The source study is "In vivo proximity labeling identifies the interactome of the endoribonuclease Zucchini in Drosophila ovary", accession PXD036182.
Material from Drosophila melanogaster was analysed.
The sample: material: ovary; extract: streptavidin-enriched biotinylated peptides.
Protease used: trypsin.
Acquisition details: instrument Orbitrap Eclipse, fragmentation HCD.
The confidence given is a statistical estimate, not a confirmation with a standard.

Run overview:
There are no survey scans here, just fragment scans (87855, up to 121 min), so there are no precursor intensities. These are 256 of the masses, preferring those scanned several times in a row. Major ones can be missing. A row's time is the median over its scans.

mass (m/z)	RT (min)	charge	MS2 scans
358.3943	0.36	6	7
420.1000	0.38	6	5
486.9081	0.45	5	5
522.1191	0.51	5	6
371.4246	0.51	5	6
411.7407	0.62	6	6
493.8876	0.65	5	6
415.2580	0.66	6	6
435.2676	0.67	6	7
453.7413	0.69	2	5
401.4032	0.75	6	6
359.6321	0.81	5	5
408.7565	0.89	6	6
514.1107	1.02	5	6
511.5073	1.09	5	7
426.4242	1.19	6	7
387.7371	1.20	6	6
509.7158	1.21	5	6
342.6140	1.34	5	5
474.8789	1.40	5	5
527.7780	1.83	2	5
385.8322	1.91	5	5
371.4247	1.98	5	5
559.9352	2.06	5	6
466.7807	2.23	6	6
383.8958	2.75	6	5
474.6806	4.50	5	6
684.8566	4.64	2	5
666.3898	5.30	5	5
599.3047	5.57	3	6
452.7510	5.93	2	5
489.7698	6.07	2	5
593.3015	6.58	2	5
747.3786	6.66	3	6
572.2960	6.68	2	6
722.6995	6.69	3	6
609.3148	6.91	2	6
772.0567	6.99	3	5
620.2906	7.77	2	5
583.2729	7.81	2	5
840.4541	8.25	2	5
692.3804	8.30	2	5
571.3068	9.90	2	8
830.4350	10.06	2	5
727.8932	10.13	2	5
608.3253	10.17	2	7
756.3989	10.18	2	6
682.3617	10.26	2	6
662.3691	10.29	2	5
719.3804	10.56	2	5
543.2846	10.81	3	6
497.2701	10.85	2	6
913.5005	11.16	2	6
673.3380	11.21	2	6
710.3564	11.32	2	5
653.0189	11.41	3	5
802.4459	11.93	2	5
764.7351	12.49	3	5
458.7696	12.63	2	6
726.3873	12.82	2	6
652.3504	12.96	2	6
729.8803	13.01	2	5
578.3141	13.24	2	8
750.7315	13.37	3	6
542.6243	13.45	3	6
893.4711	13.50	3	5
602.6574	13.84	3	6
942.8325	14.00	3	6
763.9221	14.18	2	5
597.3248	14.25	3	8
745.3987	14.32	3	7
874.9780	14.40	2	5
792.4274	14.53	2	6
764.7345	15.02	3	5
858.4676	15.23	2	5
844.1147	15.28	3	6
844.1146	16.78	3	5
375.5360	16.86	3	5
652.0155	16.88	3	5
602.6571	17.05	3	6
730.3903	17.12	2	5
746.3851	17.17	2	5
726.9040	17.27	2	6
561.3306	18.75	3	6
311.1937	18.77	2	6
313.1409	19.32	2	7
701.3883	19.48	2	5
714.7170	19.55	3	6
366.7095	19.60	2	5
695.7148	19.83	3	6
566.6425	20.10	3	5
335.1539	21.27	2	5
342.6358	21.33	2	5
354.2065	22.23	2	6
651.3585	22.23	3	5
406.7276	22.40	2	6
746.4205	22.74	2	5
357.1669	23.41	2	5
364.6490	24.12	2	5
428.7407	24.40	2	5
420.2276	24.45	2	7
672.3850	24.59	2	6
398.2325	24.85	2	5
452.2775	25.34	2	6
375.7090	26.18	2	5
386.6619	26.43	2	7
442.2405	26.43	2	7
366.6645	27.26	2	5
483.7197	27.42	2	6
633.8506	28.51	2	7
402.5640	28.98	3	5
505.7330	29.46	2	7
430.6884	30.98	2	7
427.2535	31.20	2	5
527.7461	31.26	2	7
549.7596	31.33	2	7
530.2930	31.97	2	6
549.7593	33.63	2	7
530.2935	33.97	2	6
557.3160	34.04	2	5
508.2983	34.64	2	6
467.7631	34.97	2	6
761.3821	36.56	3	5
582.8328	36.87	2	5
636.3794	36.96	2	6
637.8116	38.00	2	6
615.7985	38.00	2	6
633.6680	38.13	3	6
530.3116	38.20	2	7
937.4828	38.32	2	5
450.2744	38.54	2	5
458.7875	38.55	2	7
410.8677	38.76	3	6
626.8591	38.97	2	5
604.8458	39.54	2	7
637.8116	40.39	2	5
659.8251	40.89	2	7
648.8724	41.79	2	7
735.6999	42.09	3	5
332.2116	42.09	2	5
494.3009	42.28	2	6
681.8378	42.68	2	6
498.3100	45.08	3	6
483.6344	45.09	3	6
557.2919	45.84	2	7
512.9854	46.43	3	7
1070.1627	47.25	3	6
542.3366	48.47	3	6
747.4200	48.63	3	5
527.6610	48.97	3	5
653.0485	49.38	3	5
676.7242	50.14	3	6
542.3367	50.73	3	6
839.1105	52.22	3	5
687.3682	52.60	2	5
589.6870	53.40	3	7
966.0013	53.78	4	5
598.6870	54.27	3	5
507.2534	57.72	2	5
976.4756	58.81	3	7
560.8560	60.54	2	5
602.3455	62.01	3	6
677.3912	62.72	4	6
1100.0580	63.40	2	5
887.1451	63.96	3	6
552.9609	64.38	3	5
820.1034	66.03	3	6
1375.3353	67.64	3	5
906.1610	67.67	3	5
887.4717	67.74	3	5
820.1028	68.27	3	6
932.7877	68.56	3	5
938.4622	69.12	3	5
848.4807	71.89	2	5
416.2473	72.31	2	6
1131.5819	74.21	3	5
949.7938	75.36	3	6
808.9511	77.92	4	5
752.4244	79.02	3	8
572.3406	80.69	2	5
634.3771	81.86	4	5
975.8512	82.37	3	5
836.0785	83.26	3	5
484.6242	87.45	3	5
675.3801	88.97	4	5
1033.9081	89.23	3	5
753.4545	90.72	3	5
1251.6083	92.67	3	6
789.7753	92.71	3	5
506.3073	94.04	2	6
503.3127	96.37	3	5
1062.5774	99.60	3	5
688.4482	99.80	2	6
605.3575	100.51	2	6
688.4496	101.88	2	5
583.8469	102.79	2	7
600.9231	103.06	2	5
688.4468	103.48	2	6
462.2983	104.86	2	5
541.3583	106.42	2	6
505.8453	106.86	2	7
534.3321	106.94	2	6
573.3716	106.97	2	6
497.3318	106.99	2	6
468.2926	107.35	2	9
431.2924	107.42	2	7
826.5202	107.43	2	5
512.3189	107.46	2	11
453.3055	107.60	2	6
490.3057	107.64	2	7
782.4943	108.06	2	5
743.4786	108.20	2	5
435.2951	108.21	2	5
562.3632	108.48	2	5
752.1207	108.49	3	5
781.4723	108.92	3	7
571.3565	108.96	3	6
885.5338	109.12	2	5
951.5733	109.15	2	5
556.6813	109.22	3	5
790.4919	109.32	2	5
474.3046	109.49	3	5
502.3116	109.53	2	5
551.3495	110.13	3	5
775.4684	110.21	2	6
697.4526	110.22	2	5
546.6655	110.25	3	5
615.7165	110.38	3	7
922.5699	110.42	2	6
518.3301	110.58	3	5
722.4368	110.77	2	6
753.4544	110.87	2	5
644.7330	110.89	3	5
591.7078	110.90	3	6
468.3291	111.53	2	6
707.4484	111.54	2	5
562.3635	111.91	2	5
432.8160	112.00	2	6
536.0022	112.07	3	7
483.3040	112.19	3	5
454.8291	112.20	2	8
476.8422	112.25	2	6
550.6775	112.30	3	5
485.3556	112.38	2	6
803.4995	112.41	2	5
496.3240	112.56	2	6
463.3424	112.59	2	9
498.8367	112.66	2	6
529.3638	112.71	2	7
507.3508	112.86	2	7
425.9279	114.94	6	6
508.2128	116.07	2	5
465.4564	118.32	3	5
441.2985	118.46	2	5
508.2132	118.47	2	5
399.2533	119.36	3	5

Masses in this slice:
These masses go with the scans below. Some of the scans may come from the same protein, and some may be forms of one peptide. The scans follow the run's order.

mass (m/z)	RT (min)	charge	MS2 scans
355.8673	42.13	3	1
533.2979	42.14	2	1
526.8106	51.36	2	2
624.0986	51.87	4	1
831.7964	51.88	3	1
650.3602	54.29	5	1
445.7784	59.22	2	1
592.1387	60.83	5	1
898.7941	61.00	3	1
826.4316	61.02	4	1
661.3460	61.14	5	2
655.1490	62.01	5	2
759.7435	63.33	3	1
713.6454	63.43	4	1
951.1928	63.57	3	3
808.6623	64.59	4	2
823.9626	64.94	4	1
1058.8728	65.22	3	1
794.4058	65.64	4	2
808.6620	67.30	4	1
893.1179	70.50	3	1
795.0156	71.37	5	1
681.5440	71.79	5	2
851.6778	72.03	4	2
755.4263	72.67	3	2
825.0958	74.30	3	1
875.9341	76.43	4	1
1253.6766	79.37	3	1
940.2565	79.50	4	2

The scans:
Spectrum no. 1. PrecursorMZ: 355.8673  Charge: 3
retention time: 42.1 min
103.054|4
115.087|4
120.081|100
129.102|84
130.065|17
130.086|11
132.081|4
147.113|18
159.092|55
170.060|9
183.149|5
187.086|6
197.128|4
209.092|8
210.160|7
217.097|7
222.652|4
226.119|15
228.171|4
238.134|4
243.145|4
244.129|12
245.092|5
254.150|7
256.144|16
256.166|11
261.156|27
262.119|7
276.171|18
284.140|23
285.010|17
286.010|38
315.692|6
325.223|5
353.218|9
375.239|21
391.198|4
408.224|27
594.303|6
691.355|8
Labelled peaks:
147.113 y(1) +K
261.156 y(2) +N
408.224 y(3) +F
594.303 y(4) +W
691.355 y(5) +P
276.171 b(2) +FK
375.239 b(3) +V
129.102 y(1)-18
130.086 y(1)-17
243.145 y(2)-18
244.129 y(2)-17
391.198 y(3)-17
197.128 internal VP
228.171 internal KV
256.144 internal PW-28
262.119 internal FN
284.140 internal PW
325.223 internal KVP
120.081 F immonium
159.092 W immonium
Peptide call: FKVPWFNK (prob. 99%)
Source protein: Nicotinate phosphoribosyltransferase (Naprt, Q9VQX4)

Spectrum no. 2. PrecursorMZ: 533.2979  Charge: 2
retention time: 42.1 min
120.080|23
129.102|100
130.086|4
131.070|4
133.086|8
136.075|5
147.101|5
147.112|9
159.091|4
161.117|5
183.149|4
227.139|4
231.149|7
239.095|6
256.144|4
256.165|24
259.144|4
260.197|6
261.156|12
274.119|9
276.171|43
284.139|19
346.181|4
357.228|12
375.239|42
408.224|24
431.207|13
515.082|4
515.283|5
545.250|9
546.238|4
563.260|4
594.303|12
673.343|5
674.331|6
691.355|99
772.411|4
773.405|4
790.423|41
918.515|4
The same neutral mass as scan 1, in a different charge state and at about the same time. Shared peaks include scan 1's b(2), b(3), y(1), y(2), y(3), y(4) and y(5).
Labelled peaks:
147.112 y(1) +K
261.156 y(2) +N
408.224 y(3) +F
594.303 y(4) +W
691.355 y(5) +P
346.181 y(5)^2
790.423 y(6) +V
918.515 y(7) +K
276.171 b(2) +FK
375.239 b(3) +V
129.102 y(1)-18
130.086 y(1)-17
674.331 y(5)-17
259.144 b(2)-17
357.228 b(3)-18
256.144 internal PW-28
284.139 internal PW
431.207 internal PWF
545.250 internal PWFN
120.080 F immonium
159.091 W immonium
Peptide call: FKVPWFNK (prob. 99%)
Source protein: Nicotinate phosphoribosyltransferase (Naprt, Q9VQX4)

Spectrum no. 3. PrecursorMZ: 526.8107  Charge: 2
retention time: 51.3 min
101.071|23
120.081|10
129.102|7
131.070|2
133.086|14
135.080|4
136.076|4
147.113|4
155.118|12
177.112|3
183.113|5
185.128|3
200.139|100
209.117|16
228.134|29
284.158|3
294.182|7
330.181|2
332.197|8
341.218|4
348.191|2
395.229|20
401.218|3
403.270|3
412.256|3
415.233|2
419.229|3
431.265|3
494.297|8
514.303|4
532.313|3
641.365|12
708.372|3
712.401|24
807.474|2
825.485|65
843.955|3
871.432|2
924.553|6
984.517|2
Labelled peaks:
147.113 y(1) +K
294.182 y(2) +F
395.229 y(3) +T
494.297 y(4) +V
641.365 y(5) +F
712.401 y(6) +A
825.485 y(7) +L
924.553 y(8) +V
228.134 b(2) +(cam)-AV
341.218 b(3) +L
412.256 b(4) +A
129.102 y(1)-18
348.191 y(6)-17^2
807.474 y(7)-18
101.071 a(1)
200.139 a(2)
185.128 internal LA
332.197 internal LAF
419.229 internal AFVT
431.265 internal VLAF
120.081 F immonium
Peptide call: (cam)-AVLAFVTFK (prob. 85%) / other (prob. 15%)
Source protein: DNA-binding protein modulo (mod, P13469)

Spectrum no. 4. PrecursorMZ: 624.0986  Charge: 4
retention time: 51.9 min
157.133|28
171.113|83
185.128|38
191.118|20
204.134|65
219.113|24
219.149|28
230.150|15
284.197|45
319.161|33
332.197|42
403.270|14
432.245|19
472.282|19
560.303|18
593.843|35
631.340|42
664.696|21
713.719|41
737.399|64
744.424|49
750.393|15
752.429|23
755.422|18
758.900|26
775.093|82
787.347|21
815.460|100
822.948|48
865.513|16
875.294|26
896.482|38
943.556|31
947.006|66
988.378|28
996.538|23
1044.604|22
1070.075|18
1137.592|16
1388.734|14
Labelled peaks:
204.134 y(2) +GK
319.161 y(3) +D
432.245 y(4) +L
560.303 y(5) +Q
631.340 y(6) +A
744.424 y(7) +L
815.460 y(8) +A
943.556 y(9) +K
472.282 y(9)^2
1044.604 y(10) +T
593.843 y(12)^2 +AA
1388.734 y(14) +SD
758.900 y(15)^2 +Q
822.948 y(16)^2 +K
896.482 y(17)^2 +F
947.006 y(18)^2 +T
996.538 y(19)^2 +V
664.696 y(19)^3
1070.075 y(20)^2 +F
713.719 y(20)^3
737.399 y(21)^3 +A
775.093 y(22)^3 +L
171.113 b(2) +AV
284.197 b(3) +L
750.393 y(15)-17^2
157.133 internal LA-28
185.128 internal LA
191.118 internal AF-28
219.113 internal AF
230.150 internal TK
332.197 internal LAF
Peptide call: AVLAFVTFKQSDAATKALAQLDGK (prob. 99%)
Source protein: DNA-binding protein modulo (mod, P13469)

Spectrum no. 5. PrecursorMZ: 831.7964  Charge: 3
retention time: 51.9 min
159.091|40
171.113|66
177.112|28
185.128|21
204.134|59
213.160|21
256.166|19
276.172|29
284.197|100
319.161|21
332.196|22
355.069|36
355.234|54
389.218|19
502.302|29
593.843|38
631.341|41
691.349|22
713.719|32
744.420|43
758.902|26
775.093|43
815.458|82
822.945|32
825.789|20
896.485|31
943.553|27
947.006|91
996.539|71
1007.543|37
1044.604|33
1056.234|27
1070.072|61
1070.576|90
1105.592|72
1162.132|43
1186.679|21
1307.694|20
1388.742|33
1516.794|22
The same neutral mass as scan 4, at another charge and at about the same time. Recurring here: that scan's y(14), y(15)^2, y(16)^2, y(17)^2, y(18)^2, y(19)^2, y(20)^2 and y(22)^3.
Labelled peaks:
204.134 y(2) +GK
319.161 y(3) +D
631.341 y(6) +AQL
744.420 y(7) +L
815.458 y(8) +A
943.553 y(9) +K
1044.604 y(10) +T
1186.679 y(12) +AA
593.843 y(12)^2
1388.742 y(14) +SD
1516.794 y(15) +Q
758.902 y(15)^2
822.945 y(16)^2 +K
896.485 y(17)^2 +F
947.006 y(18)^2 +T
996.539 y(19)^2 +V
1070.072 y(20)^2 +F
1105.592 y(21)^2 +A
1162.132 y(22)^2 +L
775.093 y(22)^3
171.113 b(2) +AV
284.197 b(3) +L
355.234 b(4) +A
502.302 b(5) +F
1307.694 b(12)
825.789 precursor-18^3
185.128 internal LA
213.160 internal VL
256.166 internal ALA
276.172 internal FK
332.196 internal LAF
1070.576 y(20)^2 isotope
Peptide call: AVLAFVTFKQSDAATKALAQLDGK (prob. 99%)
Source protein: DNA-binding protein modulo (mod, P13469)

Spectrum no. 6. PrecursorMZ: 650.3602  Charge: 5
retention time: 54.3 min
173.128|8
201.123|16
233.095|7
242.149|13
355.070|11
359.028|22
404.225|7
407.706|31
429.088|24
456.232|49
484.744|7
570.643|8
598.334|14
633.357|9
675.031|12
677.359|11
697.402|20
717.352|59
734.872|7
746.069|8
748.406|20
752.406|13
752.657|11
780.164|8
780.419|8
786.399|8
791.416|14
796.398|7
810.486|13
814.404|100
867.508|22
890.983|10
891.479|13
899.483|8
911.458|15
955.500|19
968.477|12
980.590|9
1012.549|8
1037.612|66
Labelled peaks:
677.359 y(11)^2
734.872 y(12)^2 +D
791.416 y(13)^2 +L
570.643 y(14)^3 +K
890.983 y(15)^2 +A
955.500 y(16)^2 +E
675.031 y(17)^3 +L
746.069 y(19)^3 +NV
242.149 b(2) +LQ
786.399 b(7)
899.483 b(8) +I
891.479 y(15)^2 isotope
Peptide call: LQEGTKEILNVLEAKLDAYQRHVLHSSR (prob. 90%)
Source protein: IP19012p (CG13084-RA, A9UNF6)
Likely co-fragmented peptide: SLFLHVIGLGPPPTDTQR (3+), giving b(2) 201.123, y(3) 404.225, b(5) 598.334, b(6) 697.402, y(6) 717.352, b(7) 810.486, y(7) 814.404, b(8) 867.508, y(8) 911.458, y(9) 968.477, b(9) 980.590, b(10) 1037.612

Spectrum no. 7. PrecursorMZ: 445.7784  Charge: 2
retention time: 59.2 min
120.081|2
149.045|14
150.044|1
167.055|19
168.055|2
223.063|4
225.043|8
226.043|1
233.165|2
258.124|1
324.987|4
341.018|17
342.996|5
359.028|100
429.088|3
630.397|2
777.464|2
Labelled peaks:
630.397 y(5)
777.464 y(6) +F
233.165 a(2)
120.081 F immonium
Peptide call: IFAWLLK (prob. 90%)
Source protein: LD36178p (gig, Q7K0T0)

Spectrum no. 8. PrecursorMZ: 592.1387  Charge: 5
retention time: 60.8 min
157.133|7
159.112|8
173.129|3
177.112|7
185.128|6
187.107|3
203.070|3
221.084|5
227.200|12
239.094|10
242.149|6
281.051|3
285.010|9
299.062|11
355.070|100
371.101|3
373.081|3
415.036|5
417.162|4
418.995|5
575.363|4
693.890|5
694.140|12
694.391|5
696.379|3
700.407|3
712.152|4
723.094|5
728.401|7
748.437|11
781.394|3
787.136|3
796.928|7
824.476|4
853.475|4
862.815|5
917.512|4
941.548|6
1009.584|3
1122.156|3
Labelled peaks:
728.401 y(12)^2
796.928 y(13)^2 +H
853.475 y(14)^2 +L
917.512 y(15)^2 +K
1009.584 y(17)^2 +AL
1122.156 y(19)^2 +PK
748.437 y(19)^3
824.476 y(21)^3 +DI
862.815 y(22)^3 +D
185.128 b(2) +LA
157.133 a(2)
Peptide call: LASVDDIPKALKLHSTELFSRFITVR (prob. 90%)
Source protein: DNA-binding protein modulo (mod, P13469)

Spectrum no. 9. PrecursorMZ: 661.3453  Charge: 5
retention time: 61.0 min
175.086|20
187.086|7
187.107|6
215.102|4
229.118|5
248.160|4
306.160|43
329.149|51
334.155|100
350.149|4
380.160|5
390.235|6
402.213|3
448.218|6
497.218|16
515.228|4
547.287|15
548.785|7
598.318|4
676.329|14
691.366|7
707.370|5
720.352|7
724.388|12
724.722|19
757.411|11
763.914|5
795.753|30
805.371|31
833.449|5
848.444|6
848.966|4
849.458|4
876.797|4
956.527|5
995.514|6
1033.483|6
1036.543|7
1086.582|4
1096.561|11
Labelled peaks:
248.160 y(2) +TK
390.235 y(4) +AA
720.352 y(7) +QSD
848.444 y(8) +K
995.514 y(9) +F
1096.561 y(10) +T
548.785 y(10)^2
598.318 y(11)^2 +V
707.370 y(13)^2 +AF
763.914 y(14)^2 +L
848.966 y(16)^2 +AV
956.527 y(18)^2 +SK
1036.543 y(19)^2 +C(cam)
691.366 y(19)^3
724.388 y(20)^3 +V
757.411 y(21)^3 +V
795.753 y(22)^3 +D
833.449 y(23)^3 +I
448.218 b(4)
547.287 b(5) +V
676.329 b(6) +E
805.371 b(7) +E
1033.483 b(9) +ID
187.107 y(4)-17^2
215.102 internal DV
229.118 internal VE
724.722 y(20)^3 isotope
Peptide call: KFGDVEEIDVVC(cam)SKAVLAFVTFKQSDAATK (prob. 99%)
Source protein: DNA-binding protein modulo (mod, P13469)

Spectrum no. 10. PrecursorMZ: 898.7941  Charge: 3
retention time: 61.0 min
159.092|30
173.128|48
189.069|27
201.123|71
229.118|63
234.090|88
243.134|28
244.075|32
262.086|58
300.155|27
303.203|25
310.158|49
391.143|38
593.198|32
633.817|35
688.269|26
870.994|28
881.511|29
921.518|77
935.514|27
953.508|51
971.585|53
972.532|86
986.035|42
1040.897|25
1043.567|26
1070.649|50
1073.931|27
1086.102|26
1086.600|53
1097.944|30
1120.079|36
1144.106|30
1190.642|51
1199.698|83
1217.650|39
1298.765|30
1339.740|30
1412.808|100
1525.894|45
Labelled peaks:
303.203 y(3) +GVK
971.585 y(9)
1070.649 y(10) +V
1199.698 y(11) +E
1298.765 y(12) +V
1412.808 y(13) +N
1525.894 y(14) +I
870.994 y(16)^2 +SQ
921.518 y(17)^2 +T
986.035 y(18)^2 +E
1086.102 y(20)^2 +SL
262.086 b(2) +C(cam)T
244.075 b(2)-18
391.143 b(3)-18
593.198 b(5)-18
234.090 a(2)
173.128 internal SL-28
201.123 internal SL
229.118 internal VE
243.134 internal LE
1086.600 y(20)^2 isotope
Peptide call: C(cam)TFDSLETSQINVEVELKNLAGVK (prob. 99%)
Source protein: IP19012p (CG13084-RA, A9UNF6)

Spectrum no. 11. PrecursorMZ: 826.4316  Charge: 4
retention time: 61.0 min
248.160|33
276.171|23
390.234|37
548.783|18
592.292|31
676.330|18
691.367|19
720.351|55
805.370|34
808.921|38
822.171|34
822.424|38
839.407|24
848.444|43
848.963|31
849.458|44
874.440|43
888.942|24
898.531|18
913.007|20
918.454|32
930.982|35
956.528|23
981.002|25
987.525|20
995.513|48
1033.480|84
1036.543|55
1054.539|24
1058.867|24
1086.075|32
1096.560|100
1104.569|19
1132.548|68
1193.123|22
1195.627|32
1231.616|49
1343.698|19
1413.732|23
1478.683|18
The same neutral mass as scan 9, at another charge and at about the same time. The peaks in common include scan 9's y(8), y(9), y(10), y(10)^2, y(16)^2, y(18)^2, y(19)^2 and y(19)^3.
Labelled peaks:
248.160 y(2) +TK
390.234 y(4) +AA
592.292 y(6) +SD
720.351 y(7) +Q
848.444 y(8) +K
995.513 y(9) +F
1096.560 y(10) +T
548.783 y(10)^2
1195.627 y(11) +V
1413.732 y(13) +AF
848.963 y(16)^2 +AVL
913.007 y(17)^2 +K
956.528 y(18)^2 +S
1036.543 y(19)^2 +C(cam)
691.367 y(19)^3
1086.075 y(20)^2 +V
1193.123 y(22)^2 +DV
1058.867 y(29)^3
276.171 b(2) +KF
676.330 b(6)
805.370 b(7) +E
918.454 b(8) +I
1033.480 b(9) +D
1132.548 b(10) +V
1231.616 b(11) +V
1478.683 b(13) +C(cam)S
839.407 b(15)^2 +KA
888.942 b(16)^2 +V
981.002 b(18)^2 +LA
1054.539 b(19)^2 +F
822.171 precursor-17^4
822.424 precursor-17^4 isotope
849.458 y(16)^2 isotope
Peptide call: KFGDVEEIDVVC(cam)SKAVLAFVTFKQSDAATK (prob. 99%)
Source protein: DNA-binding protein modulo (mod, P13469)

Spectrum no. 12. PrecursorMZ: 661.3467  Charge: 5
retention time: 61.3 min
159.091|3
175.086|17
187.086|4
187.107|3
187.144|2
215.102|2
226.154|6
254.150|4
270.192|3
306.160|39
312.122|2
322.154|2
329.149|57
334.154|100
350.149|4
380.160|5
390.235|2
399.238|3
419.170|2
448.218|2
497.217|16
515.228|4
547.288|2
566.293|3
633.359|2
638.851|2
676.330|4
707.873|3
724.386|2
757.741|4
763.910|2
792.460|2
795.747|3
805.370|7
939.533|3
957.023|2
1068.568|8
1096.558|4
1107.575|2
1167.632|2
Same neutral mass as scan 11, at another charge and at about the same time. The peaks in common include scan 11's b(6), b(7), y(4) and y(10).
Labelled peaks:
390.235 y(4)
1096.558 y(10)
763.910 y(14)^2
724.386 y(20)^3
795.747 y(22)^3 +DV
448.218 b(4)
547.288 b(5) +V
676.330 b(6) +E
805.370 b(7) +E
187.107 y(4)-17^2
Peptide call: KFGDVEEIDVVC(cam)SKAVLAFVTFKQSDAATK (prob. 90%)
Source protein: DNA-binding protein modulo (mod, P13469)

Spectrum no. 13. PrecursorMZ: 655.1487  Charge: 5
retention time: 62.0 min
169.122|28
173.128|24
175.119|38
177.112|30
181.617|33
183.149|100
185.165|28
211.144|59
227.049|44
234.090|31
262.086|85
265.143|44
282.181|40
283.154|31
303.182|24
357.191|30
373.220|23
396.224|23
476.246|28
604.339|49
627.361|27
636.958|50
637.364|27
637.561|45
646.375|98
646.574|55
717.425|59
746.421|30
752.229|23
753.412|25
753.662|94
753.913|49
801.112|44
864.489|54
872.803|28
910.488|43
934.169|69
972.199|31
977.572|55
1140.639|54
Labelled peaks:
175.119 y(1) +R
476.246 y(4) +TAE
604.339 y(5) +K
717.425 y(6) +I
864.489 y(7) +F
977.572 y(8) +L
1140.639 y(9) +Y
627.361 y(10)^2 +I
746.421 y(19)^3
910.488 y(23)^3
934.169 y(24)^3 +A
262.086 b(2) +TC(cam)
357.191 y(3)-18
234.090 a(2)
282.181 internal PLA
396.224 internal PLAN
Peptide call: TC(cam)PLANSQYATVREEKGIIYLFIKTAER (prob. 90%)
Source protein: Protein MAK16 homolog (Rbm13, Q9W3B2)

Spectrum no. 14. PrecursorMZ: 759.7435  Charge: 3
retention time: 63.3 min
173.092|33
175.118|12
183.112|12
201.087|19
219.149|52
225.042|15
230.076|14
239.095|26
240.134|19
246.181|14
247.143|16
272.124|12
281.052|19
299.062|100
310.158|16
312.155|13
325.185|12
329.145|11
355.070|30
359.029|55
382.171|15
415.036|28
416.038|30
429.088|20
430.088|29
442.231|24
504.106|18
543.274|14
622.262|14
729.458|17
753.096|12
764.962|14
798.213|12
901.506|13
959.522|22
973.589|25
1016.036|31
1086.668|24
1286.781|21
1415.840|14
Labelled peaks:
246.181 y(2) +VK
729.458 y(7)
973.589 y(9) +ML
1086.668 y(10) +I
1286.781 y(12) +SI
1415.840 y(13) +E
764.962 y(14)^2 +I
901.506 y(17)^2 +SGE
1016.036 y(19)^2 +ND
247.143 b(2) +VF
219.149 a(2)
Peptide call: VFNDSGEIESIIMLGQKAVVK (prob. 90%)
Source protein: DNA-binding protein modulo (mod, P13469)

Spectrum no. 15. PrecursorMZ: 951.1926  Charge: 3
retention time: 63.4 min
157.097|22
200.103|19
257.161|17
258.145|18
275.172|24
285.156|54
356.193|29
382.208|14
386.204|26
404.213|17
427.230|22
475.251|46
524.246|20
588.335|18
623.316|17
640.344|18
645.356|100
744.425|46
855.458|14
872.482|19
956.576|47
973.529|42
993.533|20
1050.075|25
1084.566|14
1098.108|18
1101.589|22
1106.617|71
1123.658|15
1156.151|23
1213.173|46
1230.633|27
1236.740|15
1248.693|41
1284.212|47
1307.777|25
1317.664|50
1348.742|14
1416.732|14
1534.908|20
Labelled peaks:
275.172 y(2) +QK
404.213 y(3) +E
475.251 y(4) +A
588.335 y(5) +L
645.356 y(6) +G
744.425 y(7) +V
872.482 y(8) +Q
973.529 y(9) +T
1101.589 y(10) +Q
1230.633 y(11) +E
1317.664 y(12) +S
1416.732 y(13) +V
993.533 y(18)^2
1050.075 y(19)^2 +L
1106.617 y(20)^2 +L
1156.151 y(21)^2 +V
1213.173 y(22)^2 +N
1248.693 y(23)^2 +A
1284.212 y(24)^2 +A
157.097 b(2) +GV
285.156 b(3) +Q
356.193 b(4) +A
427.230 b(5) +A
640.344 b(7) +NV
1123.658 b(11)
1236.740 b(12) +I
1307.777 b(13) +A
1534.908 b(15) +QV
258.145 y(2)-17
386.204 y(3)-18
855.458 y(8)-17
1084.566 y(10)-17
1098.108 y(20)-17^2
524.246 b(6)-17
623.316 b(7)-17
257.161 a(3)
200.103 internal QA
Peptide call: GVQAANVLLTRIAQVSEQTQVGLAEQK (prob. 99%)
Source protein: IP19012p (CG13084-RA, A9UNF6)

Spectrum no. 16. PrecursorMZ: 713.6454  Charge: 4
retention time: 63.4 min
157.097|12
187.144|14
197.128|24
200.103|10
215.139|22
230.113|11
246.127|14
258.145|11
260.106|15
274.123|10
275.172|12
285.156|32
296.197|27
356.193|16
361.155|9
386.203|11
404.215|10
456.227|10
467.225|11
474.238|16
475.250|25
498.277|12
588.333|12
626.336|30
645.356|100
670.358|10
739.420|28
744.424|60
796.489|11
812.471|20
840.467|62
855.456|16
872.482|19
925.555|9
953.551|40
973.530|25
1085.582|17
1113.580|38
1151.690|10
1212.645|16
The same neutral mass as scan 15, at another charge and at about the same time. Shared peaks include that scan's y(2), y(3), y(4), y(5), y(6), y(7), y(8) and y(9).
Labelled peaks:
275.172 y(2) +QK
404.215 y(3) +E
475.250 y(4) +A
588.333 y(5) +L
645.356 y(6) +G
744.424 y(7) +V
872.482 y(8) +Q
973.530 y(9) +T
157.097 b(2) +GV
285.156 b(3) +Q
356.193 b(4) +A
258.145 y(2)-17
386.203 y(3)-18
855.456 y(8)-17
187.144 internal LT-28
197.128 internal LT-18
200.103 internal QA
215.139 internal LT
230.113 internal QT
Peptide call: GVQAANVLLTRIAQVSEQTQVGLAEQK (prob. 90%)
Source protein: IP19012p (CG13084-RA, A9UNF6)

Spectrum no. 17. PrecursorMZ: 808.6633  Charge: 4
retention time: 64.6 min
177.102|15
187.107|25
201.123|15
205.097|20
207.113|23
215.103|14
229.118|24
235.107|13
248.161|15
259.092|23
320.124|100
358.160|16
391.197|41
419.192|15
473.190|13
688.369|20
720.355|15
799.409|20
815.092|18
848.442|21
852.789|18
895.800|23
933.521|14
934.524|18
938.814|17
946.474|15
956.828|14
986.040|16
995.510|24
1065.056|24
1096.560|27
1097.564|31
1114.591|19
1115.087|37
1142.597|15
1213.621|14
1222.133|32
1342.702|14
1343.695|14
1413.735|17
Labelled peaks:
248.161 y(2) +TK
720.355 y(7)
848.442 y(8) +K
995.510 y(9) +F
1096.560 y(10) +T
1342.702 y(12) +FV
1413.735 y(13) +A
1065.056 y(19)^2
1114.591 y(20)^2 +V
205.097 b(2) +FG
320.124 b(3) +D
419.192 b(4) +V
187.107 y(4)-17^2
177.102 a(2)
391.197 a(4)
201.123 internal VT
215.103 internal DV
229.118 internal VE
259.092 internal EE
358.160 internal VEE
473.190 internal DVEE
1097.564 y(10) isotope
1115.087 y(20)^2 isotope
1343.695 y(12) isotope
Peptide call: FGDVEEIDVVC(cam)SK(cam)AVLAFVTFKQSDAATK (prob. 35%) / other (prob. 65%)
Source protein: DNA-binding protein modulo (mod, P13469), if the peptide is right

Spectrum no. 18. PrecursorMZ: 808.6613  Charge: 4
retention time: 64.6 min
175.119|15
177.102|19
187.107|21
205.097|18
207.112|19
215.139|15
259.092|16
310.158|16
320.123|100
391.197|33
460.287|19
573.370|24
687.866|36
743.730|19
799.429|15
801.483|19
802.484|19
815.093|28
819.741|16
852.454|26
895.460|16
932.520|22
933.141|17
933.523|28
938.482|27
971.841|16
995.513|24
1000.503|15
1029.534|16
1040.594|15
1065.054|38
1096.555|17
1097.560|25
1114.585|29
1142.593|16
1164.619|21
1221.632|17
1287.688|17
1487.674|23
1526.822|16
Labelled peaks:
995.513 y(9)
1096.555 y(10) +T
1526.822 y(14)
1065.054 y(19)^2
1114.585 y(20)^2 +V
1221.632 y(22)^2 +DV
852.454 y(23)^3 +I
895.460 y(24)^3 +E
938.482 y(25)^3 +E
205.097 b(2) +FG
320.123 b(3) +D
187.107 y(4)-17^2
932.520 y(17)-18^2
177.102 a(2)
259.092 internal EE
Peptide call: FGDVEEIDVVC(cam)SK(cam)AVLAFVTFKQSDAATK (prob. 35%) / other (prob. 65%)
Source protein: DNA-binding protein modulo (mod, P13469), if the peptide is right

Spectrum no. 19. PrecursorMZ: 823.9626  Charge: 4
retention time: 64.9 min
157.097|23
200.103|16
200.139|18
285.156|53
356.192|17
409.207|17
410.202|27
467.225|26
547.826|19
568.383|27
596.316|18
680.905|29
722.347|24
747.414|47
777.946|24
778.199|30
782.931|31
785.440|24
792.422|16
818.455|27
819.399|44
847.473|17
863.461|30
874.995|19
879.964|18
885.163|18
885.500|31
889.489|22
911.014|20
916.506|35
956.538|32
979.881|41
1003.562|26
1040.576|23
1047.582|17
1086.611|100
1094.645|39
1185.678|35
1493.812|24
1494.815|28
Relative to scan 15, this peptide measures about 441.27 Da heavier. Shared peaks include that scan's b(2), b(3) and b(4). Shifted by that mass: that scan's y(4) to 916.506 (y(8) here), y(6) to 1086.611 (y(10) here), y(7) to 1185.678 (y(11) here).
Labelled peaks:
916.506 y(8)
1086.611 y(10) +GL
1185.678 y(11) +V
879.964 y(16)^2
847.473 y(23)^3
885.163 y(24)^3 +L
979.881 y(27)^3 +ANV
1003.562 y(28)^3 +A
157.097 b(2) +GV
285.156 b(3) +Q
356.192 b(4) +A
410.202 b(5)-17
885.500 y(24)^3 isotope
Peptide call: GVQAANVLLTRIAQVSEQTQVGLAEQKEALK (prob. 90%)
Source protein: IP19012p (CG13084-RA, A9UNF6)

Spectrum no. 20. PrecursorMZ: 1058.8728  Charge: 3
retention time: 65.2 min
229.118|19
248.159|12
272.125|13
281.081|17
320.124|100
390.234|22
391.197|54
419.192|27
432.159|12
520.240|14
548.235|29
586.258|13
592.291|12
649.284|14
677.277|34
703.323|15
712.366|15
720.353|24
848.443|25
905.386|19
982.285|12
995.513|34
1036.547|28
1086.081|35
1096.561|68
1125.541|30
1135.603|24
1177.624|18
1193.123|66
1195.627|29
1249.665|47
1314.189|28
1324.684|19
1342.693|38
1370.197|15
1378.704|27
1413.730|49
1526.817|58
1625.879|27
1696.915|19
Relative to scan 9, the neutral mass is about 128.09 Da lighter. Shared peaks include that scan's y(2), y(4), y(7), y(8), y(9), y(10) and y(19)^2. Moved by the same mass: scan 9's b(4) to 320.124 (b(3) here), b(5) to 419.192 (b(4) here), b(6) to 548.235 (b(5) here), b(7) to 677.277 (b(6) here), b(9) to 905.386 (b(8) here).
Labelled peaks:
248.159 y(2) +TK
390.234 y(4) +AA
592.291 y(6) +SD
720.353 y(7) +Q
848.443 y(8) +K
995.513 y(9) +F
1096.561 y(10) +T
1195.627 y(11) +V
1342.693 y(12) +F
1413.730 y(13) +A
1526.817 y(14) +L
1625.879 y(15) +V
1696.915 y(16) +A
1036.547 y(19)^2 +C(cam)SK
1086.081 y(20)^2 +V
1135.603 y(21)^2 +V
1193.123 y(22)^2 +D
1249.665 y(23)^2 +I
1314.189 y(24)^2 +E
1378.704 y(25)^2 +E
320.124 b(3) +FGD
419.192 b(4) +V
548.235 b(5) +E
677.277 b(6) +E
905.386 b(8) +ID
703.323 y(7)-17
1177.624 y(11)-18
1324.684 y(12)-18
1370.197 y(25)-17^2
391.197 a(4)
520.240 a(5)
649.284 a(6)
229.118 internal VE
272.125 internal GDV
Peptide call: FGDVEEIDVVC(cam)SKAVLAFVTFKQSDAATK (prob. 99%)
Source protein: DNA-binding protein modulo (mod, P13469)

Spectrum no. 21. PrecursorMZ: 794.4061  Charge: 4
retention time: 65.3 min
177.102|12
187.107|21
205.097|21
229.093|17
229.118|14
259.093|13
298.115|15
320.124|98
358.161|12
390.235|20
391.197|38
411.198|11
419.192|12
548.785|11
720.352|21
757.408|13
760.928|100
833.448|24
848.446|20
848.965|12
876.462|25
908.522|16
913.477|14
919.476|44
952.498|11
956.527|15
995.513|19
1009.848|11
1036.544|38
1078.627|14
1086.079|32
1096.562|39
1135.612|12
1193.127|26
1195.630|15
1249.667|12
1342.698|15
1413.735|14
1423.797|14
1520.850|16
The same neutral mass as scan 20, in a different charge state and at about the same time. Shared peaks include scan 20's y(11), y(12), y(13), y(19)^2, y(20)^2, y(21)^2, y(22)^2 and y(23)^2.
Labelled peaks:
390.235 y(4)
720.352 y(7) +QSD
848.446 y(8) +K
995.513 y(9) +F
1096.562 y(10) +T
548.785 y(10)^2
1195.630 y(11) +V
1342.698 y(12) +F
1413.735 y(13) +A
848.965 y(16)^2 +AVL
956.527 y(18)^2 +SK
1036.544 y(19)^2 +C(cam)
1086.079 y(20)^2 +V
1135.612 y(21)^2 +V
757.408 y(21)^3
1193.127 y(22)^2 +D
1249.667 y(23)^2 +I
833.448 y(23)^3
876.462 y(24)^3 +E
919.476 y(25)^3 +E
952.498 y(26)^3 +V
1009.848 y(28)^3 +GD
205.097 b(2) +FG
320.124 b(3) +D
419.192 b(4) +V
187.107 y(4)-17^2
177.102 a(2)
391.197 a(4)
229.118 internal VE
259.093 internal EE
358.161 internal VEE
Peptide call: FGDVEEIDVVC(cam)SKAVLAFVTFKQSDAATK (prob. 99%)
Source protein: DNA-binding protein modulo (mod, P13469)

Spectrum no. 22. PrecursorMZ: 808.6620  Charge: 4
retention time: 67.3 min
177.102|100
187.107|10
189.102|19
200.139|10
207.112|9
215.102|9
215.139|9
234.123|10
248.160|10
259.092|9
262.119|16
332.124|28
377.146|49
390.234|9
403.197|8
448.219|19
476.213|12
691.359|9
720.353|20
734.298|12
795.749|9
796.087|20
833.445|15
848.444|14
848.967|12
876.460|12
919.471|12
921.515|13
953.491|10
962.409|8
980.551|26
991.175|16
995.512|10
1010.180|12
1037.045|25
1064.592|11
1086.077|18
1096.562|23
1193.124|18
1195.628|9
Compared with scan 20, the neutral mass is about 57.02 Da heavier. Shared peaks include that scan's y(4), y(7), y(8), y(9), y(10), y(11), y(20)^2 and y(22)^2. Shifted by that mass: that scan's b(3) to 377.146, b(4) to 476.213, b(6) to 734.298, b(8) to 962.409.
Labelled peaks:
248.160 y(2) +TK
390.234 y(4) +AA
720.353 y(7) +QSD
848.444 y(8) +K
995.512 y(9) +F
1096.562 y(10) +T
1195.628 y(11) +V
848.967 y(16)^2
691.359 y(19)^3 +C(cam)SK
1086.077 y(20)^2 +V
1193.124 y(22)^2 +DV
795.749 y(22)^3
833.445 y(23)^3 +I
876.460 y(24)^3 +E
919.471 y(25)^3 +E
262.119 b(2) +(cam)-FG
377.146 b(3) +D
476.213 b(4) +V
734.298 b(6) +EE
962.409 b(8) +ID
187.107 y(4)-17^2
177.102 a(1)
234.123 a(2)
448.219 a(4)
200.139 internal KA
215.102 internal DV
259.092 internal EE
796.087 y(22)^3 isotope
Peptide call: (cam)-FGDVEEIDVVC(cam)SKAVLAFVTFKQSDAATK (prob. 75%) / other (prob. 25%)
Source protein: DNA-binding protein modulo (mod, P13469), if the peptide is right

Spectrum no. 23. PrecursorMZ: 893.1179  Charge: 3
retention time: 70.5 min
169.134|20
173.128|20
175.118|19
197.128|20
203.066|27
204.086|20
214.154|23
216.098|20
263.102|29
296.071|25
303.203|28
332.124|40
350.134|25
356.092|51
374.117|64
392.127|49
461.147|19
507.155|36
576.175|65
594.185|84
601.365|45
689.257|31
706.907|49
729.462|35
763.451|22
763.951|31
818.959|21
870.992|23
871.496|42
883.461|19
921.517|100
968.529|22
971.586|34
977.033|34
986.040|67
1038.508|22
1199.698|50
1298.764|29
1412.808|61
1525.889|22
Relative to scan 10, this peptide measures about 17.03 Da lighter. Recurring here: scan 10's y(9), y(11), y(12), y(13), y(14), y(16)^2, y(17)^2 and y(18)^2.
Labelled peaks:
303.203 y(3) +GVK
601.365 y(6) +NLA
729.462 y(7) +K
971.586 y(9) +EL
1199.698 y(11) +EV
1298.764 y(12) +V
1412.808 y(13) +N
706.907 y(13)^2
1525.889 y(14) +I
763.451 y(14)^2
870.992 y(16)^2 +SQ
921.517 y(17)^2 +T
986.040 y(18)^2 +E
392.127 b(3) +C(pyrocam)TF
507.155 b(4) +D
594.185 b(5) +S
818.959 y(15)-17^2
977.033 y(18)-18^2
374.117 b(3)-18
576.175 b(5)-18
689.257 b(6)-18
203.066 internal DS
216.098 internal SQ
263.102 internal FD
332.124 internal FDS-18
350.134 internal FDS
763.951 y(14)^2 isotope
871.496 y(16)^2 isotope
Peptide call: C(pyrocam)TFDSLETSQINVEVELKNLAGVK (prob. 70%) / other (prob. 30%)
Source protein: IP19012p (CG13084-RA, A9UNF6), if the peptide is right

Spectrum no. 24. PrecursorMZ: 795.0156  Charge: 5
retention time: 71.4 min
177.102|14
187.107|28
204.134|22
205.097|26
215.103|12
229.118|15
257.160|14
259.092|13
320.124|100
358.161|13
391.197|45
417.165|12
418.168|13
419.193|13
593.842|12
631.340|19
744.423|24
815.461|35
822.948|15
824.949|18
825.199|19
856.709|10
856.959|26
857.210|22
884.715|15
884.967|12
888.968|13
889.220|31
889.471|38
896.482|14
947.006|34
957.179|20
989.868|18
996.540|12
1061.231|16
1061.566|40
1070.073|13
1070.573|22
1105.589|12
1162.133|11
Relative to scan 21, the neutral mass is about 796.45 Da heavier. Shared peaks include scan 21's b(2), b(3) and b(4). Shifted by that mass, divided by the ion's charge: scan 21's y(10)^2 to 947.006 (y(18)^2 here).
Labelled peaks:
204.134 y(2) +GK
631.340 y(6)
744.423 y(7) +L
815.461 y(8) +A
593.842 y(12)^2
822.948 y(16)^2
896.482 y(17)^2 +F
947.006 y(18)^2 +T
996.540 y(19)^2 +V
1070.073 y(20)^2 +F
1105.589 y(21)^2 +A
1162.133 y(22)^2 +L
989.868 y(28)^3
1061.231 y(30)^3 +DV
205.097 b(2) +FG
320.124 b(3) +D
419.193 b(4) +V
187.107 y(2)-17
1061.566 y(20)-17^2
177.102 a(2)
391.197 a(4)
215.103 internal DV
229.118 internal VE
257.160 internal KQ
259.092 internal EE
358.161 internal VEE
1070.573 y(20)^2 isotope
Peptide call: FGDVEEIDVVC(cam)SKAVLAFVTFKQSDAATKALAQLDGK (prob. 90%)
Source protein: DNA-binding protein modulo (mod, P13469)

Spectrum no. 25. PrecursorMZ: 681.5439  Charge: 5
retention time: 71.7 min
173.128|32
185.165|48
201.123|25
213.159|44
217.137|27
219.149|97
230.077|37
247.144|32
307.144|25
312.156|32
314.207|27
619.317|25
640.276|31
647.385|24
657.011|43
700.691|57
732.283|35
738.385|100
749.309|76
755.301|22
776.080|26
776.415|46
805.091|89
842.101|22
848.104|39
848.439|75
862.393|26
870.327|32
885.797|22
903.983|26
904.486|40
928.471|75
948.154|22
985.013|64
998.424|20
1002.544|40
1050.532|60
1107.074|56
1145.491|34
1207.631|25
Labelled peaks:
307.144 y(2) +C(cam)K
640.276 y(5) +EGF
755.301 y(6) +D
870.327 y(7) +D
998.424 y(8) +K
1145.491 y(9) +F
928.471 y(16)^2
619.317 y(16)^3
985.013 y(17)^2 +L
657.011 y(17)^3
1050.532 y(18)^2 +M
700.691 y(18)^3
1107.074 y(19)^2 +I
738.385 y(19)^3
776.080 y(20)^3 +I
805.091 y(21)^3 +S
848.104 y(22)^3 +E
885.797 y(23)^3 +I
247.144 b(2) +VF
749.309 b(7)
862.393 b(8) +I
732.283 b(7)-17
219.149 a(2)
173.128 internal SI-28
201.123 internal SI
230.077 internal ND
314.207 internal SII
776.415 y(20)^3 isotope
848.439 y(22)^3 isotope
Peptide call: VFNDSGEIESIIMLGQKAVVKFKDDEGFC(cam)K (prob. 99%)
Source protein: DNA-binding protein modulo (mod, P13469)

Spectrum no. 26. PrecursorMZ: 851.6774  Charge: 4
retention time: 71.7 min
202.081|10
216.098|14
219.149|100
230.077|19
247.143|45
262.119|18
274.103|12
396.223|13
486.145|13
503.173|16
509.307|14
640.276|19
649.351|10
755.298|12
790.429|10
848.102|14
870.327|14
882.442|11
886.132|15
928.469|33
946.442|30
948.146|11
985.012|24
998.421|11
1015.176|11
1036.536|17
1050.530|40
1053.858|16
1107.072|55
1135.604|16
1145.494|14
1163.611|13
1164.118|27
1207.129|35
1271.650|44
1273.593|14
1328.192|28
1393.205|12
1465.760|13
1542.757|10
Same neutral mass as scan 25, in a different charge state and at about the same time. Shared peaks include that scan's y(7), y(8), y(9), y(16)^2, y(17)^2, y(18)^2, y(19)^2 and y(22)^3.
Labelled peaks:
640.276 y(5)
755.298 y(6) +D
870.327 y(7) +D
998.421 y(8) +K
1145.494 y(9) +F
1273.593 y(10) +K
1542.757 y(13) +AVV
928.469 y(16)^2 +GQK
985.012 y(17)^2 +L
1050.530 y(18)^2 +M
1107.072 y(19)^2 +I
1163.611 y(20)^2 +I
1207.129 y(21)^2 +S
1271.650 y(22)^2 +E
848.102 y(22)^3
1328.192 y(23)^2 +I
1015.176 y(27)^3
247.143 b(2) +VF
219.149 a(2)
202.081 internal ND-28
230.077 internal ND
262.119 internal FN
274.103 internal SGE
1164.118 y(20)^2 isotope
Peptide call: VFNDSGEIESIIMLGQKAVVKFKDDEGFC(cam)K (prob. 99%)
Source protein: DNA-binding protein modulo (mod, P13469)

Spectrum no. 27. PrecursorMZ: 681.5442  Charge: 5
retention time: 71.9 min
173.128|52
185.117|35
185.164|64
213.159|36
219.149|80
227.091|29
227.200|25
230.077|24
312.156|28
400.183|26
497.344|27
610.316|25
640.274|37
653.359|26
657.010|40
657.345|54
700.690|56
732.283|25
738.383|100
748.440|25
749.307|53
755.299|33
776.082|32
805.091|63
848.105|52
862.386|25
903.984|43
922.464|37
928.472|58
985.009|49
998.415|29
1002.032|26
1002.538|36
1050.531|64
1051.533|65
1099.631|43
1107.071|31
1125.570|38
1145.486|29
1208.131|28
Same precursor as scan 25 and at about the same time. Recurring here: that scan's y(17)^3, y(18)^2, y(18)^3, y(19)^2, y(19)^3, y(20)^3, y(21)^3 and y(22)^3.
Labelled peaks:
640.274 y(5)
755.299 y(6) +D
998.415 y(8) +KD
1145.486 y(9) +F
928.472 y(16)^2
985.009 y(17)^2 +L
657.010 y(17)^3
1050.531 y(18)^2 +M
700.690 y(18)^3
1107.071 y(19)^2 +I
738.383 y(19)^3
776.082 y(20)^3 +I
805.091 y(21)^3 +S
848.105 y(22)^3 +E
749.307 b(7)
862.386 b(8) +I
732.283 b(7)-17
922.464 b(17)-18^2
219.149 a(2)
230.077 internal ND
657.345 y(17)^3 isotope
Peptide call: VFNDSGEIESIIMLGQKAVVKFKDDEGFC(cam)K (prob. 90%)
Source protein: DNA-binding protein modulo (mod, P13469)

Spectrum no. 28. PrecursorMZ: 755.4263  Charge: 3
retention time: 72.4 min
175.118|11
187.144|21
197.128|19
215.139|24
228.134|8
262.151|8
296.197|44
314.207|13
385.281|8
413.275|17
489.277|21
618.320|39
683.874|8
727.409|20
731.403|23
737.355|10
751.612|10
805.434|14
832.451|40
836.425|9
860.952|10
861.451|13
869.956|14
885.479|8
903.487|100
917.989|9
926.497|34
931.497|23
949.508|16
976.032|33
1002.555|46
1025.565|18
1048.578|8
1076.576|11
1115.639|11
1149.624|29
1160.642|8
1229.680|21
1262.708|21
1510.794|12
Labelled peaks:
175.118 y(1) +R
262.151 y(2) +S
489.277 y(4) +NL
618.320 y(5) +E
731.403 y(6) +L
832.451 y(7) +T
903.487 y(8) +A
1002.555 y(9) +V
1115.639 y(10) +L
1229.680 y(11) +N
683.874 y(12)^2 +H
1510.794 y(14) +GS
805.434 y(15)^2 +V
869.956 y(16)^2 +E
926.497 y(17)^2 +L
976.032 y(18)^2 +V
1025.565 y(19)^2 +V
215.139 b(2) +LT
314.207 b(3) +V
413.275 b(4) +V
1149.624 b(11)
1262.708 b(12) +L
885.479 y(8)-18
860.952 y(16)-18^2
917.989 y(17)-17^2
197.128 b(2)-18
296.197 b(3)-18
187.144 a(2)
385.281 a(4)
228.134 internal NL
861.451 y(16)-18^2 isotope
Peptide call: LTVVLEVGSHNLVATLENLSR (prob. 99%)
Source protein: IP19012p (CG13084-RA, A9UNF6)

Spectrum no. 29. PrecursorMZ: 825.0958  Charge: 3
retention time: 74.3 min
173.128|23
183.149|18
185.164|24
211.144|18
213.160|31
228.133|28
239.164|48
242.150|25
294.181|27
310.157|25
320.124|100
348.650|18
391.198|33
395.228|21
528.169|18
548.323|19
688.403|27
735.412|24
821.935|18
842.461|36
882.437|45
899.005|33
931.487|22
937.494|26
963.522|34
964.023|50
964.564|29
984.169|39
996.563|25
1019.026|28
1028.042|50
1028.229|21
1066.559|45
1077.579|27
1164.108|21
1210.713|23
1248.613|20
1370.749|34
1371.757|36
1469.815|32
Against scan 21, this peptide measures about 701.33 Da lighter. The peaks in common include scan 21's b(3). Shifted by that mass, divided by the ion's charge: that scan's y(9) to 294.181 (y(2) here), y(10) to 395.228 (y(3) here), y(20)^2 to 735.412 (y(13)^2 here), y(22)^2 to 842.461 (y(15)^2 here), y(23)^2 to 899.005 (y(16)^2 here).
Labelled peaks:
294.181 y(2) +FK
395.228 y(3) +T
1210.713 y(11)
1370.749 y(12) +C(cam)
1469.815 y(13) +V
735.412 y(13)^2
842.461 y(15)^2 +DV
899.005 y(16)^2 +I
963.522 y(17)^2 +E
1028.042 y(18)^2 +E
1077.579 y(19)^2 +V
320.124 b(3) +FGD
185.164 internal VL-28
213.160 internal VL
964.023 y(17)^2 isotope
1371.757 y(12) isotope
Peptide call: FGDVEEIDVVC(cam)SKAVLAFVTFK (prob. 99%)
Source protein: DNA-binding protein modulo (mod, P13469)

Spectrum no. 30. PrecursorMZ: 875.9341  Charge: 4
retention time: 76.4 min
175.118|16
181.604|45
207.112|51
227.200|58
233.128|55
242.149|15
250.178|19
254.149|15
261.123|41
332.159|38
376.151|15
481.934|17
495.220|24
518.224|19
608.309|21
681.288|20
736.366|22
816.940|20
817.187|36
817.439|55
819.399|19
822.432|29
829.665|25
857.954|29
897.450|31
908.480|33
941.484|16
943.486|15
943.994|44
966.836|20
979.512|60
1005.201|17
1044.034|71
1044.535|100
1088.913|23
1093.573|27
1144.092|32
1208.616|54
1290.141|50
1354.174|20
Labelled peaks:
175.118 y(1) +R
822.432 y(15)^2
857.954 y(16)^2 +A
908.480 y(17)^2 +T
943.994 y(18)^2 +A
979.512 y(19)^2 +A
1044.034 y(20)^2 +E
1093.573 y(21)^2 +V
1144.092 y(22)^2 +T
1208.616 y(23)^2 +E
1290.141 y(24)^2 +Y
1354.174 y(25)^2 +Q
518.224 b(5)
681.288 b(6) +Y
242.149 internal AAV
332.159 internal PYA
495.220 internal PYAY
608.309 internal PYAYI
736.366 internal PYAYIQ
1044.535 y(20)^2 isotope
Peptide call: GEPYAYIQYETVEAATAAVKEMRGFPLGGPER (prob. 90%)
Source protein: RNA-binding protein spenito (nito, Q7KMJ6)

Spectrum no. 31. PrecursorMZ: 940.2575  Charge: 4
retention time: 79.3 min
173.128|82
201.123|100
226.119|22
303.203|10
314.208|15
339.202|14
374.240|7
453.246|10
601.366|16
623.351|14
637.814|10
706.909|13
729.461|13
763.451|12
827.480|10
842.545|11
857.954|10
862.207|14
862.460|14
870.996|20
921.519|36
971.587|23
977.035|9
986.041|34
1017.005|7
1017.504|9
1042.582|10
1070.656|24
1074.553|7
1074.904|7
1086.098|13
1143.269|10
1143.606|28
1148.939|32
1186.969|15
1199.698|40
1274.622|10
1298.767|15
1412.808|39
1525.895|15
Compared with scan 10, this peptide measures about 1063.64 Da heavier. Recurring here: that scan's y(11), y(12), y(13), y(14), y(16)^2, y(17)^2, y(18)^2 and y(20)^2.
Labelled peaks:
303.203 y(3) +GVK
374.240 y(4) +A
601.366 y(6) +NL
729.461 y(7) +K
842.545 y(8) +L
971.587 y(9) +E
1070.656 y(10) +V
1199.698 y(11) +E
1298.767 y(12) +V
1412.808 y(13) +N
706.909 y(13)^2
1525.895 y(14) +I
763.451 y(14)^2
827.480 y(15)^2 +Q
870.996 y(16)^2 +S
921.519 y(17)^2 +T
986.041 y(18)^2 +E
1042.582 y(19)^2 +L
1086.098 y(20)^2 +S
1143.606 y(21)^2 +D
1148.939 y(31)^3
201.123 b(2) +TV
314.208 b(3) +L
977.035 y(18)-18^2
173.128 a(2)
226.119 internal PQ
339.202 internal LPQ
453.246 internal PQLN
623.351 internal PQLNGL
Peptide call: TVLPQLNGLKC(cam)TFDSLETSQINVEVELKNLAGVK (prob. 99%)
Source protein: IP19012p (CG13084-RA, A9UNF6)

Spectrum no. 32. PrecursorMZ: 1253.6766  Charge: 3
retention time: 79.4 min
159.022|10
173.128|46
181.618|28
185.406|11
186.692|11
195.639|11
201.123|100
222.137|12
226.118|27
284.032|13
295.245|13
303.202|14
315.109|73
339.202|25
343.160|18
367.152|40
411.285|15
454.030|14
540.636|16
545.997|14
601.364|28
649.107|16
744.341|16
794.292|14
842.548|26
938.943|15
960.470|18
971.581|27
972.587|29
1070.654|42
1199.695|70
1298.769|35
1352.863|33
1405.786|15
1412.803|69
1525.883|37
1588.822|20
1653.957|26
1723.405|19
Labelled peaks:
303.202 y(3) +GVK
601.364 y(6) +NLA
842.548 y(8) +LK
971.581 y(9) +E
1070.654 y(10) +V
1199.695 y(11) +E
1298.769 y(12) +V
1412.803 y(13) +N
1525.883 y(14) +I
1653.957 y(15) +Q
201.123 b(2) +TV
173.128 a(2)
226.118 internal PQ
339.202 internal LPQ
343.160 internal NVE
972.587 y(9) isotope
Peptide call: TVLPQLNGLKC(cam)TFDSLETSQINVEVELKNLAGVK via the M+1 peak (prob. 70%) / TVLPQLN(deam)GLKC(cam)TFDSLETSQINVEVELKNLAGVK (prob. 20%)
Either deamidation, or the instrument picked a heavier isotope.
Source protein: IP19012p (CG13084-RA, A9UNF6)

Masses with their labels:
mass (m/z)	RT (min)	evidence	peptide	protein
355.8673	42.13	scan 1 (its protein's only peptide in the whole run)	FKVPWFNK	Naprt (rests on one peptide)
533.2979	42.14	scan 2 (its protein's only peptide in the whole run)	FKVPWFNK	Naprt (rests on one peptide)
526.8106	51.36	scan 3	(cam)-AVLAFVTFK	mod
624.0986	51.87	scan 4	AVLAFVTFKQSDAATKALAQLDGK	mod
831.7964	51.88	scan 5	AVLAFVTFKQSDAATKALAQLDGK	mod
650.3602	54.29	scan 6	LQEGTKEILNVLEAKLDAYQRHVLHSSR	IP19012p (A9UNF6)
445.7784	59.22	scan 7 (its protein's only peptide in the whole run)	IFAWLLK	gig (rests on one peptide)
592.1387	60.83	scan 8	LASVDDIPKALKLHSTELFSRFITVR	mod
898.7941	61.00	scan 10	C(cam)TFDSLETSQINVEVELKNLAGVK	IP19012p (A9UNF6)
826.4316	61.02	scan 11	KFGDVEEIDVVC(cam)SKAVLAFVTFKQSDAATK	mod
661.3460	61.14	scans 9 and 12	KFGDVEEIDVVC(cam)SKAVLAFVTFKQSDAATK	mod
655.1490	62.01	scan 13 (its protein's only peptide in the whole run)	TC(cam)PLANSQYATVREEKGIIYLFIKTAER	Rbm13 (rests on one peptide)
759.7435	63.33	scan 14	VFNDSGEIESIIMLGQKAVVK	mod
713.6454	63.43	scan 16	GVQAANVLLTRIAQVSEQTQVGLAEQK	IP19012p (A9UNF6)
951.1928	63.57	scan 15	GVQAANVLLTRIAQVSEQTQVGLAEQK	IP19012p (A9UNF6)
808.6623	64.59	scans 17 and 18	FGDVEEIDVVC(cam)SK(cam)AVLAFVTFKQSDAATK (only a guess)	mod, if the peptide is right
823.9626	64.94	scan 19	GVQAANVLLTRIAQVSEQTQVGLAEQKEALK	IP19012p (A9UNF6)
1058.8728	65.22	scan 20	FGDVEEIDVVC(cam)SKAVLAFVTFKQSDAATK	mod
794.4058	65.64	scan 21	FGDVEEIDVVC(cam)SKAVLAFVTFKQSDAATK	mod
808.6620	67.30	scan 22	(cam)-FGDVEEIDVVC(cam)SKAVLAFVTFKQSDAATK (uncertain)	mod, if the peptide is right
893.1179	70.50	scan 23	C(pyrocam)TFDSLETSQINVEVELKNLAGVK (uncertain)	IP19012p (A9UNF6), if the peptide is right
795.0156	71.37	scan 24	FGDVEEIDVVC(cam)SKAVLAFVTFKQSDAATKALAQLDGK	mod
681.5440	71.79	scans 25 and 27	VFNDSGEIESIIMLGQKAVVKFKDDEGFC(cam)K	mod
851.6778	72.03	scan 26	VFNDSGEIESIIMLGQKAVVKFKDDEGFC(cam)K	mod
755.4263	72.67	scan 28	LTVVLEVGSHNLVATLENLSR	IP19012p (A9UNF6)
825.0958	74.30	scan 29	FGDVEEIDVVC(cam)SKAVLAFVTFK	mod
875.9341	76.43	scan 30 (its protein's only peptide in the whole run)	GEPYAYIQYETVEAATAAVKEMRGFPLGGPER	nito (rests on one peptide)
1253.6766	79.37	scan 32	TVLPQLNGLKC(cam)TFDSLETSQINVEVELKNLAGVK via the M+1 peak (uncertain)	IP19012p (A9UNF6)
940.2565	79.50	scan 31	TVLPQLNGLKC(cam)TFDSLETSQINVEVELKNLAGVK	IP19012p (A9UNF6)

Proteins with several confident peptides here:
- Scans 3, 4, 5, 8, 9, 11, 12, 14, 20, 21, 24, 25, 26, 27 and 29: 9 peptides of DNA-binding protein modulo (mod, P13469). These scans cover residues 302-327, 364-401 and 439-468 of its 542 residues. Scans 17, 18 and 22 may belong here too.
- Scans 6, 10, 15, 16, 19, 28, 31 and 32: 6 peptides of IP19012p (CG13084-RA, A9UNF6). These scans cover residues 47-77, 89-109, 128-155 and 171-204 of its 468 residues. Scan 23 may belong here too.